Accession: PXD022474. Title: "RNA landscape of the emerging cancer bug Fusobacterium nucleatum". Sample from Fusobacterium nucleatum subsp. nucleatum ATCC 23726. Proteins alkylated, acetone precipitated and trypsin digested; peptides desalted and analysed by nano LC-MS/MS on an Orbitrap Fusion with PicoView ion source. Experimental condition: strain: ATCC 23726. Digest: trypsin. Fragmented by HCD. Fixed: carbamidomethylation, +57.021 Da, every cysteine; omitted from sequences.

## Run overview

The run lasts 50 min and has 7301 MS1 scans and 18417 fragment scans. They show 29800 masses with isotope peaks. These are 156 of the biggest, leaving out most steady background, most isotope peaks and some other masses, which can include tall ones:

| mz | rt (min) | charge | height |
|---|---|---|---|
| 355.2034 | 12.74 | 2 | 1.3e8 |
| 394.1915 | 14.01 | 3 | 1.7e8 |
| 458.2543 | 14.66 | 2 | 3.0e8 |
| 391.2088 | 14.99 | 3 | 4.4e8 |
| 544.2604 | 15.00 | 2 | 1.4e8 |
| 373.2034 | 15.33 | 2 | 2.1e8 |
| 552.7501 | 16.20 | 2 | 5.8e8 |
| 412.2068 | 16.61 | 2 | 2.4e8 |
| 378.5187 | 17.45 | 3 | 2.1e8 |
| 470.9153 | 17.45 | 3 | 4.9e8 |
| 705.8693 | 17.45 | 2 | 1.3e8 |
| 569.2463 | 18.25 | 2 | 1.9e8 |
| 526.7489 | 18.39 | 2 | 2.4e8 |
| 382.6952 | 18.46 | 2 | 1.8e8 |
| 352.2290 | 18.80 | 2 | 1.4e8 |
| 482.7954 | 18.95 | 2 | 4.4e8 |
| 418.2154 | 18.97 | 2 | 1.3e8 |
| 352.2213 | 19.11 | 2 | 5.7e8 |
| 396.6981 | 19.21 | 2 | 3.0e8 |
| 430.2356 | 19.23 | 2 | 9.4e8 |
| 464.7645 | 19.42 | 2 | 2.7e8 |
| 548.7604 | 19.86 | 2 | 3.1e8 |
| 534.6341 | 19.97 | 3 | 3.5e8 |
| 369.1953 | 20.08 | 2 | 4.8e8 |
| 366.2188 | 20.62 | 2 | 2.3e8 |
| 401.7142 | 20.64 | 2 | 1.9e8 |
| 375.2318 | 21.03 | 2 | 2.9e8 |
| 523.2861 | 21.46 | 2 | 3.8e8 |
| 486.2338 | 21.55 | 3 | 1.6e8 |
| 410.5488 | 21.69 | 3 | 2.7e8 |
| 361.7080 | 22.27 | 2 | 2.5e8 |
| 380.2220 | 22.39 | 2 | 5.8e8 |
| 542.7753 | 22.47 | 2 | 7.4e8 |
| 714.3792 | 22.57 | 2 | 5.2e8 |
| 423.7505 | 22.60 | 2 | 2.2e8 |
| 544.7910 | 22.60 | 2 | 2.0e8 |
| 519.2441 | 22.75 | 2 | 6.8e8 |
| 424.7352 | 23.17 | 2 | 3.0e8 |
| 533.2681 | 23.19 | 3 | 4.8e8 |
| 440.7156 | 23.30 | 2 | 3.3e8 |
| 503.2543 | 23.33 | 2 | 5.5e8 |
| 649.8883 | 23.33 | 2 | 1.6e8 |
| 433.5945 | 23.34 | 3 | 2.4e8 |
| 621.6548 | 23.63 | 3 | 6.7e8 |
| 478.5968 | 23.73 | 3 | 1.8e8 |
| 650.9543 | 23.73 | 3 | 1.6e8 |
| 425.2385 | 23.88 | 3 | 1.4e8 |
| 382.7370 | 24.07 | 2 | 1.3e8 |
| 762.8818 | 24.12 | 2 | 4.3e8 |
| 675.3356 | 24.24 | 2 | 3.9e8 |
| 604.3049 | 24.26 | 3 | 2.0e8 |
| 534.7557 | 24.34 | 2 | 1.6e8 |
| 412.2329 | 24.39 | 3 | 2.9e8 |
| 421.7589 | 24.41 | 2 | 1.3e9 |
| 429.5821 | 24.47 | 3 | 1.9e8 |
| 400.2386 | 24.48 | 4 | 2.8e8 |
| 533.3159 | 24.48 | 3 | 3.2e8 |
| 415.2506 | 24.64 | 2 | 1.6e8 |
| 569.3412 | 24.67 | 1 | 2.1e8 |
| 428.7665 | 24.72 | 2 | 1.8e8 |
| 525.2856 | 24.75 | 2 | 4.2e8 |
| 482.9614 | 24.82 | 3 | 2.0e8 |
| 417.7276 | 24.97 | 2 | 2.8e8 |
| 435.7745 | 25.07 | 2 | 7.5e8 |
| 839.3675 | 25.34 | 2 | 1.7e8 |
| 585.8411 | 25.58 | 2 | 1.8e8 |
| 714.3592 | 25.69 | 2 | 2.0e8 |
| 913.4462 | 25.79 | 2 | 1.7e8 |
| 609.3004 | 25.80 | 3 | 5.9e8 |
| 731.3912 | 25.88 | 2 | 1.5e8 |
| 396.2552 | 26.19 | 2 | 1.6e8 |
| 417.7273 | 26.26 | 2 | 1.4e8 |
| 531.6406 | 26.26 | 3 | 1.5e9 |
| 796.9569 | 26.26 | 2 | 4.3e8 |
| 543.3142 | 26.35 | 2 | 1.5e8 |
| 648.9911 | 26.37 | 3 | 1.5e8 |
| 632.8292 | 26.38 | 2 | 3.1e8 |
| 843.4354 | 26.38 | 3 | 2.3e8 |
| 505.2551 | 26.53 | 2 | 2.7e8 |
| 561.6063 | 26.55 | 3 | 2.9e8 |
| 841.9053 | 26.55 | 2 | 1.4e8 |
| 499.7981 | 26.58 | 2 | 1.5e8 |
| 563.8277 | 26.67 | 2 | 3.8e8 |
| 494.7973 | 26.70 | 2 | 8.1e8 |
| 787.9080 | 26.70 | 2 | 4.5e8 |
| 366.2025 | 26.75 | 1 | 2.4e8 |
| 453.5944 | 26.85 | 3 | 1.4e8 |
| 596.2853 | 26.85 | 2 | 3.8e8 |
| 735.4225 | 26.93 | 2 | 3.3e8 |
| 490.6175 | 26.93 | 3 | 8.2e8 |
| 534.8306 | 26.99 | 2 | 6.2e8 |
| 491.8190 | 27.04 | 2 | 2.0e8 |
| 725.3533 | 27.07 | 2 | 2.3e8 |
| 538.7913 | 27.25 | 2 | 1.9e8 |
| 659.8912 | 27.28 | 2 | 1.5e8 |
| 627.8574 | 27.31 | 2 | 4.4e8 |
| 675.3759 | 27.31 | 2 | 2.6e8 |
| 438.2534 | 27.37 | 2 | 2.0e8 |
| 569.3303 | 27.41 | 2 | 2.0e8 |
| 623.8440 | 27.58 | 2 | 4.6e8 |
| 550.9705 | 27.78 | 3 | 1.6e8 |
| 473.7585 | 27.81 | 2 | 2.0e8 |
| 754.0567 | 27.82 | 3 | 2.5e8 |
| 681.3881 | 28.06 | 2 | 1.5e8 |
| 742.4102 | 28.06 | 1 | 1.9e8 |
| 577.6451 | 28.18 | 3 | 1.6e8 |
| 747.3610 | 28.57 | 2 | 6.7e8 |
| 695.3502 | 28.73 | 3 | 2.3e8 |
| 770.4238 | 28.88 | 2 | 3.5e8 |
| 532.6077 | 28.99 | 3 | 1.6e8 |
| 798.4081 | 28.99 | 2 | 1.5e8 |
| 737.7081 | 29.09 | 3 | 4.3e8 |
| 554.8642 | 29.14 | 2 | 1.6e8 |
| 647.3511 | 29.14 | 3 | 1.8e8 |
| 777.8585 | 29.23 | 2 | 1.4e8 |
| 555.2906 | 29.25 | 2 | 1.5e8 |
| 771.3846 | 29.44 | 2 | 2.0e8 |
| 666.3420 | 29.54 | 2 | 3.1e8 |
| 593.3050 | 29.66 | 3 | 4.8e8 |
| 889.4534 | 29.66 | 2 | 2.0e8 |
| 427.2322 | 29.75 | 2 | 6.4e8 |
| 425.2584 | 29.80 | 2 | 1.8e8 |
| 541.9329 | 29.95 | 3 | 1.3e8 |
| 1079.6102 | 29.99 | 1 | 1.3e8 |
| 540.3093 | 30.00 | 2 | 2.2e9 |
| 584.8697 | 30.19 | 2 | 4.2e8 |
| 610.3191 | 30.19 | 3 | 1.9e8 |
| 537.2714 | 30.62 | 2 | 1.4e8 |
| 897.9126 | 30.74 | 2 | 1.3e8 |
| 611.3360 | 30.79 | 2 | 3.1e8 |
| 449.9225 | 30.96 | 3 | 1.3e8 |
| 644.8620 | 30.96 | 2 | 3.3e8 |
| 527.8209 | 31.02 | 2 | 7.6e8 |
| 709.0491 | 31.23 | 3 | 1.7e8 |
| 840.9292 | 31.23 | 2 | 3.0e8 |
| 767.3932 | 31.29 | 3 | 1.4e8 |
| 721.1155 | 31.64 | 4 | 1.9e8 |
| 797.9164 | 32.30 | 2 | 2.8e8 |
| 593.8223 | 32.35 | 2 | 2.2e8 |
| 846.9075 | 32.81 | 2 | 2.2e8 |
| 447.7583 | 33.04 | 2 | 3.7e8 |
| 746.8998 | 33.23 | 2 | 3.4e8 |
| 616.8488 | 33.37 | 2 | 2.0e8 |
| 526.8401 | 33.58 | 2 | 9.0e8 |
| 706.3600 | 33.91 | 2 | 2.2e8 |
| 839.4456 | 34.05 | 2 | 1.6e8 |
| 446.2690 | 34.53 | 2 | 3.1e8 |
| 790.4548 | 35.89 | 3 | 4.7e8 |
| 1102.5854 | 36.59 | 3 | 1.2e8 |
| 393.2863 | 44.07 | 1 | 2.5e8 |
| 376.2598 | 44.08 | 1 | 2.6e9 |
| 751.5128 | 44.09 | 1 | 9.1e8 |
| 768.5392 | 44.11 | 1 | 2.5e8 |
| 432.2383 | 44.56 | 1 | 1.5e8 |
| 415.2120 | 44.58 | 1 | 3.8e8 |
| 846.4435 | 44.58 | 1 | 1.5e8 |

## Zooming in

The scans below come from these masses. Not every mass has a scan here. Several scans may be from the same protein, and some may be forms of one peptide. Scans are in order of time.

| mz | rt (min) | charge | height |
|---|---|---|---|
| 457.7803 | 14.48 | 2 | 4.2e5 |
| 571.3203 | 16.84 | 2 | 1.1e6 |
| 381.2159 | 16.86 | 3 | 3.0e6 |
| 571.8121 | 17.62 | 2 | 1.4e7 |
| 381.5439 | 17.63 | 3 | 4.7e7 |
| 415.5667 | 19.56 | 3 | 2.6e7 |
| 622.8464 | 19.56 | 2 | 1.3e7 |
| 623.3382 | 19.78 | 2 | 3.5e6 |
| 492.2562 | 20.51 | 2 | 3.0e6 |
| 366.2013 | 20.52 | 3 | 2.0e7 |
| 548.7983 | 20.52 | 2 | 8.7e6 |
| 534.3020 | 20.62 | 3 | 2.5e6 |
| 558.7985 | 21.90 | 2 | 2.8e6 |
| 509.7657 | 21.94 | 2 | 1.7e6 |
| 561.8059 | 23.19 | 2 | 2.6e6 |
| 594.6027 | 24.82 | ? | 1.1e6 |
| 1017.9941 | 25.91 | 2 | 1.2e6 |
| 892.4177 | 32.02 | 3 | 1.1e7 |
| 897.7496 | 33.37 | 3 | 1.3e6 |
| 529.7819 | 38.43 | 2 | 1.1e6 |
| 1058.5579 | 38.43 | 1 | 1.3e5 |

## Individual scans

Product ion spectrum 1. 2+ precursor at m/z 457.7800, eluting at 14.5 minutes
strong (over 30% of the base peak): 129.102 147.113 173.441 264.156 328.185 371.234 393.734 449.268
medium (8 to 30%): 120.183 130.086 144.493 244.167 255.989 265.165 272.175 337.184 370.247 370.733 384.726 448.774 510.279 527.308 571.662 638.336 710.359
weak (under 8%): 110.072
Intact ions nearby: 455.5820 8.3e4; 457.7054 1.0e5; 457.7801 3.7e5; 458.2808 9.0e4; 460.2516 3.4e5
Top hit: no peptide assigned

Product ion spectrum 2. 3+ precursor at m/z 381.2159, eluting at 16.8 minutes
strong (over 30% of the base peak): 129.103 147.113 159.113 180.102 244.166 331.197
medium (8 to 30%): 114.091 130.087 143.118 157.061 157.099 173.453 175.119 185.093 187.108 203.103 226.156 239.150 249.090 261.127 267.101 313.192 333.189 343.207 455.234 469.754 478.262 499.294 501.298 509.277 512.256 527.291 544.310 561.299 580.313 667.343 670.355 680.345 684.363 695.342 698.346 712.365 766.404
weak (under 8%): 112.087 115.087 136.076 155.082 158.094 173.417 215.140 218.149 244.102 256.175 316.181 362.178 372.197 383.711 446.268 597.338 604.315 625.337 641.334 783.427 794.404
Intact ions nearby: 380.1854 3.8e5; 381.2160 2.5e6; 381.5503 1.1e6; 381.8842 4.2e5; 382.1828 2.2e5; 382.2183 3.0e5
Top hit: SVRPSNGISPK, secure
Source protein: Pseudaminic acid synthase (pseI, D5RFF8)
Assignments: y1 at 147.113, y2 at 244.166, y3 at 331.197, y5 at 501.298, y9++ at 478.262, b2 at 187.108, b3 at 343.207, b5 at 527.291, b6 at 641.334, b7 at 698.346, y1-H2O at 129.103, y1-NH3 at 130.087, y2-H2O at 226.156, y3-H2O at 313.192, y3-H2O++ at 157.099, y6-H2O at 597.338, y7-H2O at 684.363, y9-NH3++ at 469.754, b5-H2O at 509.277, b7-H2O at 680.345, b8-NH3 at 794.404, a2 at 159.113, a5 at 499.294, internal PS at 185.093, internal VR at 256.175, internal RPSN at 455.234, immonium R-NH3 at 112.087

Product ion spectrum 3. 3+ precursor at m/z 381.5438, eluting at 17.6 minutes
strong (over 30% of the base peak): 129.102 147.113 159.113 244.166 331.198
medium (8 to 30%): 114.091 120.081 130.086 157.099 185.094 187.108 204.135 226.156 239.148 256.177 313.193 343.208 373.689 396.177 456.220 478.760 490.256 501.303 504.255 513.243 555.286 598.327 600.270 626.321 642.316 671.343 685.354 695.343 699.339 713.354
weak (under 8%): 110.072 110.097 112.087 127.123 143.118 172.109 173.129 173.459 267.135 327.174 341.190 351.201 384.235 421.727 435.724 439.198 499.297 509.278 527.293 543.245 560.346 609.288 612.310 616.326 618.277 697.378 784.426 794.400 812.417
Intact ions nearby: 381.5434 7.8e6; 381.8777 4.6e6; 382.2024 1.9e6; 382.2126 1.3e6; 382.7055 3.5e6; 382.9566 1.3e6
Compared with scan 2, the neutral mass is about 0.98 Da heavier. The peaks in common include that scan's b2, b3, b5, y1, y2, y3 and y5. Moved by the same mass, divided by the ion's charge: that scan's b6 to 642.316, b7 to 699.339, y9++ to 478.760.
Top hit: SVRPSN(deam)GISPK, secure
Source protein: Pseudaminic acid synthase (pseI, D5RFF8)
Assignments: y1 at 147.113, y2 at 244.166, y3 at 331.198, y5 at 501.303, y6 at 616.326, y9++ at 478.760, b2 at 187.108, b3 at 343.208, b3++ at 172.109, b5 at 527.293, b6 at 642.316, b7 at 699.339, b8 at 812.417, y1-H2O at 129.102, y1-NH3 at 130.086, y2-H2O at 226.156, y3-H2O++ at 157.099, y6-H2O at 598.327, y7-H2O at 685.354, b5-H2O at 509.278, a2 at 159.113, a5 at 499.297, a7 at 671.343, a8 at 784.426, internal VR at 256.177, internal RPS at 341.190, internal RPSN(deam) at 456.220, immonium R-NH3 at 112.087

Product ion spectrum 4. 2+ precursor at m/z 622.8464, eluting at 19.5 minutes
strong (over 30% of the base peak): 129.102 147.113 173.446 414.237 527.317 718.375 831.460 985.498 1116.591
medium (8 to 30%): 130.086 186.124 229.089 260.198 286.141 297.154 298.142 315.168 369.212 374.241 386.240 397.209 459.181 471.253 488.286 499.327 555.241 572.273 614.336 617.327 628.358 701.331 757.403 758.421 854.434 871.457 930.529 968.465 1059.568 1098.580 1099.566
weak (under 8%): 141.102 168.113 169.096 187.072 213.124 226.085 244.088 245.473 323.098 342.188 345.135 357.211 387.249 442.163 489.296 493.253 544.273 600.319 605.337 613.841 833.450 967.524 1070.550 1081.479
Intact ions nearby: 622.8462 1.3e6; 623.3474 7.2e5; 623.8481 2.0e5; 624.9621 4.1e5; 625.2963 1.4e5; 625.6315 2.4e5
Top hit: KGEVITENNIK, secure
Source protein: Pseudaminic acid synthase (pseI, D5RFF8)
Assignments: y1 at 147.113, y2 at 260.198, y3 at 374.241, y4 at 488.286, y5 at 617.327, y6 at 718.375, y7 at 831.460, y8 at 930.529, y9 at 1059.568, y10 at 1116.591, b2 at 186.124, b3 at 315.168, b4 at 414.237, b5 at 527.317, b7 at 757.403, b8 at 871.457, b9 at 985.498, b9++ at 493.253, b10 at 1098.580, y1-H2O at 129.102, y1-NH3 at 130.086, y3-NH3 at 357.211, y4-NH3 at 471.253, y10-NH3 at 1099.566, b2-H2O at 168.113, b2-NH3 at 169.096, b3-H2O at 297.154, b3-NH3 at 298.142, b4-NH3 at 397.209, b8-NH3 at 854.434, b9-NH3 at 968.465, a4 at 386.240, a5 at 499.327, prec-H2O++ at 613.841, prec-NH3++ at 614.336, internal GE at 187.072, internal GEV at 286.141

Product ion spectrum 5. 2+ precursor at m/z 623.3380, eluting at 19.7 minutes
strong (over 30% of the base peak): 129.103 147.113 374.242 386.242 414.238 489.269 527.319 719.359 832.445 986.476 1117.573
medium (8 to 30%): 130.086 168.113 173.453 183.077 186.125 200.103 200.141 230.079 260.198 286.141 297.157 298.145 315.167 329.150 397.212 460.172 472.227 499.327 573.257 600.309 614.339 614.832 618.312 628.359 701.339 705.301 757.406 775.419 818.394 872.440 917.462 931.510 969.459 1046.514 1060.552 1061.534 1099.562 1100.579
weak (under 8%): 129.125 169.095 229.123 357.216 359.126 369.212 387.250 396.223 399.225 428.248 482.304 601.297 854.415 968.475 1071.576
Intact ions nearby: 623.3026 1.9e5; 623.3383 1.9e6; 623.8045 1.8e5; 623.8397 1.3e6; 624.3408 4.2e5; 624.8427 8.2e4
Against scan 4, this peptide measures about 0.98 Da heavier. Recurring here: scan 4's b2, b3, b4, b5, b7, y1, y2 and y3. Moved by the same mass: scan 4's b8 to 872.440, b9 to 986.476, b10 to 1099.562, y4 to 489.269, y5 to 618.312.
Top hit: KGEVITEN(deam)NIK, secure
Source protein: Pseudaminic acid synthase (pseI, D5RFF8)
Assignments: y1 at 147.113, y2 at 260.198, y3 at 374.242, y4 at 489.269, y5 at 618.312, y6 at 719.359, y7 at 832.445, y8 at 931.510, y9 at 1060.552, y10 at 1117.573, b2 at 186.125, b3 at 315.167, b4 at 414.238, b5 at 527.319, b6 at 628.359, b7 at 757.406, b8 at 872.440, b9 at 986.476, b10 at 1099.562, y1-H2O at 129.103, y1-NH3 at 130.086, y3-NH3 at 357.216, y5-H2O at 600.309, y6-H2O at 701.339, b2-H2O at 168.113, b2-NH3 at 169.095, b3-H2O at 297.157, b3-NH3 at 298.145, b4-H2O at 396.223, b4-NH3 at 397.212, b8-H2O at 854.415, b9-H2O at 968.475, b9-NH3 at 969.459, a4 at 386.242, a5 at 499.327, a10 at 1071.576, prec-H2O++ at 614.339, prec-NH3++ at 614.832, internal N(deam)N at 230.079, internal GEV at 286.141, internal GEVI at 399.225

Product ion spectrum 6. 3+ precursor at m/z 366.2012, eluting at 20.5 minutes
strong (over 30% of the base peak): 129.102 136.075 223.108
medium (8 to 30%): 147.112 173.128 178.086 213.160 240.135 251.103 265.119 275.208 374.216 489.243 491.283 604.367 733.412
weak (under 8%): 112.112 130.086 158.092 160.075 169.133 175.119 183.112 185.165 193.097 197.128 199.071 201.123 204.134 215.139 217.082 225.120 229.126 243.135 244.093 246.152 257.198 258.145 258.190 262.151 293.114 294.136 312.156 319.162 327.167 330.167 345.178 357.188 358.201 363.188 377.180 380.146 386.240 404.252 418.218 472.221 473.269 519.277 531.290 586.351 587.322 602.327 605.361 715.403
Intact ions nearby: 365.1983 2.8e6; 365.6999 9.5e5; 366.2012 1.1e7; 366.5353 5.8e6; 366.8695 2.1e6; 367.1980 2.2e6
Top hit: ISYEISEKK, secure
Source protein: Pseudaminic acid synthase (pseI, D5RFF8)
Assignments: y1 at 147.112, y2 at 275.208, y3 at 404.252, y4 at 491.283, y5 at 604.367, y6 at 733.412, b2 at 201.123, y1-H2O at 129.102, y1-NH3 at 130.086, y2-H2O at 257.198, y3-H2O at 386.240, y4-H2O at 473.269, y5-H2O at 586.351, y6-H2O at 715.403, y6-H2O++ at 358.201, b2-H2O at 183.112, a2 at 173.128, internal EIS-H2O at 312.156, internal SEK-H2O at 327.167, internal EIS at 330.167, internal SEK at 345.178, internal SYE at 380.146, immonium Y at 136.075

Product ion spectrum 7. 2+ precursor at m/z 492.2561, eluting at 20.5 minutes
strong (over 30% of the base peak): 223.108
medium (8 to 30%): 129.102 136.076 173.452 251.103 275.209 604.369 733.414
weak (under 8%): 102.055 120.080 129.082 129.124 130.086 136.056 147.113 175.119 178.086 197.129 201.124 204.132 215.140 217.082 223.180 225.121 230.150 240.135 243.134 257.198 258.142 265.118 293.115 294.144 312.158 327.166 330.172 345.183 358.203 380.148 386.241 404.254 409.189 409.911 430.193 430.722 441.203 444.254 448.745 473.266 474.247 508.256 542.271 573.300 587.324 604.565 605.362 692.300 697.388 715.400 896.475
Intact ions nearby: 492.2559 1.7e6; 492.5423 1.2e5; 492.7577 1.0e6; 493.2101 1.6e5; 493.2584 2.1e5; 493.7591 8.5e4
Compared with scan 6, this peptide measures about 113.08 Da lighter. The two peak together, so the shorter may have broken off the longer in the ion source. Recurring here: that scan's y1, y2, y3, y5 and y6.
Top hit: SYEISEKK, secure
Source protein: Pseudaminic acid synthase (pseI, D5RFF8)
Assignments: y1 at 147.113, y2 at 275.209, y3 at 404.254, y5 at 604.369, y6 at 733.414, y7 at 896.475, y7++ at 448.745, b2 at 251.103, b3 at 380.148, y1-H2O at 129.102, y1-NH3 at 130.086, y2-H2O at 257.198, y3-H2O at 386.241, y4-H2O at 473.266, y6-H2O at 715.400, y6-H2O++ at 358.203, a2 at 223.108, internal IS at 201.124, internal EI-CO at 215.140, internal SE at 217.082, internal EI at 243.134, internal YE-CO at 265.118, internal YE at 293.115, immonium E at 102.055, immonium Y at 136.076

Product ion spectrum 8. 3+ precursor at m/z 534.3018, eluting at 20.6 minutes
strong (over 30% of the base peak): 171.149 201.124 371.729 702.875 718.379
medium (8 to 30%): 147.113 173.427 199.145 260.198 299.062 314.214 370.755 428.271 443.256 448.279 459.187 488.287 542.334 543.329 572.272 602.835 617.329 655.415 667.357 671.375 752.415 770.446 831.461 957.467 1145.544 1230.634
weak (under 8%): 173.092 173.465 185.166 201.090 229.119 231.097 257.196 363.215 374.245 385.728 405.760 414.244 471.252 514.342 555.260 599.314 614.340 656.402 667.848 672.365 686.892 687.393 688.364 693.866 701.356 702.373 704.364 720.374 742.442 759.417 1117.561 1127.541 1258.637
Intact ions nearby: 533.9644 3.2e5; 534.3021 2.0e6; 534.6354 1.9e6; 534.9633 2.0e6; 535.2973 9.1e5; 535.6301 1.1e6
Against scan 4, the neutral mass is about 356.21 Da heavier. The peaks in common include scan 4's y1, y2, y3, y4, y5, y6 and y7. Shifted by that mass: that scan's b2 to 542.334 (b5 here), b3 to 671.375 (b6 here), b4 to 770.446 (b7 here).
Top hit: DIKKGEVITENNIK, secure
Source protein: Pseudaminic acid synthase (pseI, D5RFF8)
Assignments: y1 at 147.113, y2 at 260.198, y3 at 374.245, y4 at 488.287, y5 at 617.329, y6 at 718.379, y7 at 831.461, y12++ at 686.892, b2 at 229.119, b5 at 542.334, b6 at 671.375, b7 at 770.446, b7++ at 385.728, b11++ at 614.340, y4-NH3 at 471.252, y5-H2O at 599.314, y6-NH3 at 701.356, a2 at 201.124, a5 at 514.342, internal TE at 231.097, internal EVIT at 443.256, internal TENN at 459.187, y12++ iso1 at 687.393

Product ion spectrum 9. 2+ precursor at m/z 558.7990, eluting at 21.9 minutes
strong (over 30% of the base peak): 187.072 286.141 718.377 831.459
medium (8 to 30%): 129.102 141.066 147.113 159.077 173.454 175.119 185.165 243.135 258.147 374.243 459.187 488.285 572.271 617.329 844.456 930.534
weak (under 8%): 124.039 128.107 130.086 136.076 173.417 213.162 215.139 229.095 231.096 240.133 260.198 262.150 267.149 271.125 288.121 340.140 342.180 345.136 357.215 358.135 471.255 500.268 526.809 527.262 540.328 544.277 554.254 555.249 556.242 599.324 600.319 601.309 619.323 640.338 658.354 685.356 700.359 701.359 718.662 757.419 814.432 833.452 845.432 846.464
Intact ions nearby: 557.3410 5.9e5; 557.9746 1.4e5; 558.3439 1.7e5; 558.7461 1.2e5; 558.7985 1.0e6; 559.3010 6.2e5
Against scan 4, this peptide measures about 128.09 Da lighter. Recurring here: scan 4's y1, y2, y3, y4, y5, y6, y7 and y8. Shifted by that mass: that scan's b3 to 187.072 (b2 here), b4 to 286.141 (b3 here).
Top hit: GEVITENNIK, secure
Source protein: Pseudaminic acid synthase (pseI, D5RFF8)
Assignments: y1 at 147.113, y2 at 260.198, y3 at 374.243, y4 at 488.285, y5 at 617.329, y6 at 718.377, y7 at 831.459, y8 at 930.534, b2 at 187.072, b3 at 286.141, b5 at 500.268, y1-H2O at 129.102, y1-NH3 at 130.086, y3-NH3 at 357.215, y4-NH3 at 471.255, y5-H2O at 599.324, y6-H2O at 700.359, y7-NH3 at 814.432, a2 at 159.077, a3 at 258.147, internal VI-CO at 185.165, internal VI at 213.162, internal IT at 215.139, internal NN at 229.095, internal NNI at 342.180, internal ENN at 358.135, internal TENN at 459.187

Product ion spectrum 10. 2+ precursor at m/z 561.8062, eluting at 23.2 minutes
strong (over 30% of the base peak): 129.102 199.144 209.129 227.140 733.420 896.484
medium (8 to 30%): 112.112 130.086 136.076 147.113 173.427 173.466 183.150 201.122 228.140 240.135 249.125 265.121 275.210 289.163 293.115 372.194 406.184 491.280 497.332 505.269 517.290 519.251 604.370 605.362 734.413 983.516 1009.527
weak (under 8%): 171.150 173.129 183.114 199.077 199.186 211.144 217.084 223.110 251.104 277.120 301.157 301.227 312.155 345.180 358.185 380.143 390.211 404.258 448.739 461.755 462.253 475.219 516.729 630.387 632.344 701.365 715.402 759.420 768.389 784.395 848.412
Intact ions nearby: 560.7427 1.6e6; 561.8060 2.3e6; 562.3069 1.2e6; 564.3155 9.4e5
Top hit: (+26)-ISYEISEKK, uncertain
Source protein: Pseudaminic acid synthase (pseI, D5RFF8), if the peptide is right
Assignments: y1 at 147.113, y2 at 275.210, y3 at 404.258, y4 at 491.280, y5 at 604.370, y6 at 733.420, y7 at 896.484, y7++ at 448.739, y8 at 983.516, b2 at 227.140, b3 at 390.211, b4 at 519.251, b5 at 632.344, b7 at 848.412, y1-H2O at 129.102, y1-NH3 at 130.086, y6-H2O at 715.402, b2-H2O at 209.129, b3-H2O at 372.194, b6-H2O at 701.365, a1 at 112.112, a2 at 199.144, internal SE at 217.084, internal SY-CO at 223.110, internal SY at 251.104, internal YE-CO at 265.121, internal YE at 293.115, internal SEK at 345.180, immonium Y at 136.076

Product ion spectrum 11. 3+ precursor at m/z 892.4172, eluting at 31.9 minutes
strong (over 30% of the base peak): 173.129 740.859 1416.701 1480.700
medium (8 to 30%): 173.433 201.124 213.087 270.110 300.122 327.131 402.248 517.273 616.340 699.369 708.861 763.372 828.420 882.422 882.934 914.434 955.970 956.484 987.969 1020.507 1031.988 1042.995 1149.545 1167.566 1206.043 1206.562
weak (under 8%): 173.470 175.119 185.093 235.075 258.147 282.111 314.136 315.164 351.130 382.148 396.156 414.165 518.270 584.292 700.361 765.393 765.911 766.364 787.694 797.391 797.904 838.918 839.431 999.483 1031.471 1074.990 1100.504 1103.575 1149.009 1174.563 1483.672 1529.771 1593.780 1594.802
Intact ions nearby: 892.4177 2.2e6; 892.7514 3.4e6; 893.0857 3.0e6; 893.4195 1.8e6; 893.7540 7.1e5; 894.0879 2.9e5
Top hit: SIGGPDSSFSM(ox)LPSEFKEM(ox)VDNIR, secure
Source protein: Pseudaminic acid synthase (pseI, D5RFF8)
Assignments: y1 at 175.119, y3 at 402.248, y4 at 517.273, y5 at 616.340, y6 at 763.372, y8 at 1020.507, y9 at 1167.566, y9++ at 584.292, y12 at 1480.700, y12++ at 740.859, y13 at 1593.780, y13++ at 797.391, y15++ at 914.434, y16++ at 987.969, y17++ at 1031.471, y18++ at 1074.990, b2 at 201.124, b3 at 258.147, b4 at 315.164, y7-CH4SO at 828.420, y9-CH4SO at 1103.575, y9-H2O at 1149.545, y12-CH4SO at 1416.701, y12-CH4SO++ at 708.861, y13-CH4SO++ at 765.393, y16-CH4SO++ at 955.970, y17-CH4SO++ at 999.483, y18-CH4SO++ at 1042.995, a2 at 173.129, internal PS at 185.093, internal PD at 213.087, internal SM(ox) at 235.075, internal GPD at 270.110, internal GGPD at 327.131

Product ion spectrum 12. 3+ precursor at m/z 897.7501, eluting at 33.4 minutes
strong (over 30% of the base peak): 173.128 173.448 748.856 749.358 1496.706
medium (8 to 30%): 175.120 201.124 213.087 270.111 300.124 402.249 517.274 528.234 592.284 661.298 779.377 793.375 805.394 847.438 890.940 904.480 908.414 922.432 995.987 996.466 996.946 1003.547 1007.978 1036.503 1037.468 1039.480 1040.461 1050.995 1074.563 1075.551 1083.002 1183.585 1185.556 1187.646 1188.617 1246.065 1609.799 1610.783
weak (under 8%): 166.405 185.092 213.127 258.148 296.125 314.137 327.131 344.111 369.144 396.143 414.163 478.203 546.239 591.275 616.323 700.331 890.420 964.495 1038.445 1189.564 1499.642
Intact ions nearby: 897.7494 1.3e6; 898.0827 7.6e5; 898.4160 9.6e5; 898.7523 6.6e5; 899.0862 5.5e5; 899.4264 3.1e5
Against scan 11, the neutral mass is about 16.00 Da heavier. Shared peaks include scan 11's b2, b3, y1, y3 and y4. Shifted by that mass, divided by the ion's charge: scan 11's y6 to 779.377, y8 to 1036.503, y9 to 1183.585, y9++ to 592.284, y12 to 1496.706.
Top hit: SIGGPDSSFSM(ox)LPSEFKEM(diox)VDNIR, probable
Source protein: Pseudaminic acid synthase (pseI, D5RFF8)
Assignments: y1 at 175.120, y3 at 402.249, y4 at 517.274, y6 at 779.377, y7 at 908.414, y8 at 1036.503, y9 at 1183.585, y9++ at 592.284, y11++ at 700.331, y12 at 1496.706, y12++ at 748.856, y13 at 1609.799, y13++ at 805.394, y15++ at 922.432, y17++ at 1039.480, y18++ at 1083.002, y22++ at 1246.065, b2 at 201.124, b3 at 258.148, b19++ at 1038.445, y7-H2O at 890.420, y18-CH4SO++ at 1050.995, a2 at 173.128, internal PS at 185.092, internal PD at 213.087, internal GPD at 270.111, internal PSE-H2O at 296.125, internal PSE at 314.137, internal GGPD at 327.131, y12++ iso1 at 749.358

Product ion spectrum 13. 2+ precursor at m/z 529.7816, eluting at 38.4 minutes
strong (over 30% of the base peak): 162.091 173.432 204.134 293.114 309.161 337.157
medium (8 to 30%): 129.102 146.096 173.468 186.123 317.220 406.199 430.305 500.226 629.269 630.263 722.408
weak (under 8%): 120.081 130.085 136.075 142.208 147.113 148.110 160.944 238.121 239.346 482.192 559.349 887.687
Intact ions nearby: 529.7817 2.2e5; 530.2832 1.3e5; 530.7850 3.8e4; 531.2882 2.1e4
Top hit: (+26)-FYYEIIGK, probable
Source protein: Pseudaminic acid synthase (pseI, D5RFF8)
Assignments: y1 at 147.113, y2 at 204.134, y3 at 317.220, y4 at 430.305, y5 at 559.349, y6 at 722.408, b2 at 337.157, b3 at 500.226, b4 at 629.269, y1-H2O at 129.102, y1-NH3 at 130.085, y2-H2O at 186.123, a1 at 146.096, a2 at 309.161, internal YE at 293.114, internal YEI at 406.199, immonium F at 120.081, immonium Y at 136.075

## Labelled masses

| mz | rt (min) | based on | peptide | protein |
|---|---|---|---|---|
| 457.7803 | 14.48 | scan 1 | unlabelled | - |
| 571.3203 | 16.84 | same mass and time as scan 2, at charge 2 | SVRPSNGISPK | pseI |
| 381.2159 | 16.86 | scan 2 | SVRPSNGISPK | pseI |
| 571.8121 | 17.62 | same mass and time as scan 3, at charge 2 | SVRPSN(deam)GISPK | pseI |
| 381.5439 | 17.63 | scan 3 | SVRPSN(deam)GISPK | pseI |
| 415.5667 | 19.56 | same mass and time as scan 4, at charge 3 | KGEVITENNIK | pseI |
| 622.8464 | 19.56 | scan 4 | KGEVITENNIK | pseI |
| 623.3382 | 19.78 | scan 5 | KGEVITEN(deam)NIK | pseI |
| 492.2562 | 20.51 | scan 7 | SYEISEKK | pseI |
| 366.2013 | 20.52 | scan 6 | ISYEISEKK | pseI |
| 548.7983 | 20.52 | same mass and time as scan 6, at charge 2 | ISYEISEKK | pseI |
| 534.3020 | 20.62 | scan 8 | DIKKGEVITENNIK | pseI |
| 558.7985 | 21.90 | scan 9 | GEVITENNIK | pseI |
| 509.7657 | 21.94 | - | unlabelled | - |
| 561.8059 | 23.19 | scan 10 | (+26)-ISYEISEKK (only a guess) | pseI, if the peptide is right |
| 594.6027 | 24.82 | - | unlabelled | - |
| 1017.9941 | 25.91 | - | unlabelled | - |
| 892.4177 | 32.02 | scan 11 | SIGGPDSSFSM(ox)LPSEFKEM(ox)VDNIR | pseI |
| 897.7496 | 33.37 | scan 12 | SIGGPDSSFSM(ox)LPSEFKEM(diox)VDNIR | pseI |
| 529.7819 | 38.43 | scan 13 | (+26)-FYYEIIGK | pseI |
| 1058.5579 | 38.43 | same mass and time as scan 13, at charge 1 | (+26)-FYYEIIGK | pseI |

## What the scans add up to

- Scans 2, 3, 4, 5, 6, 7, 8, 9, 11, 12 and 13: 8 peptides of Pseudaminic acid synthase (pseI, D5RFF8). These scans cover residues 398-421, 430-438 and 453-485 of its 508 residues. Scan 10 may belong here too.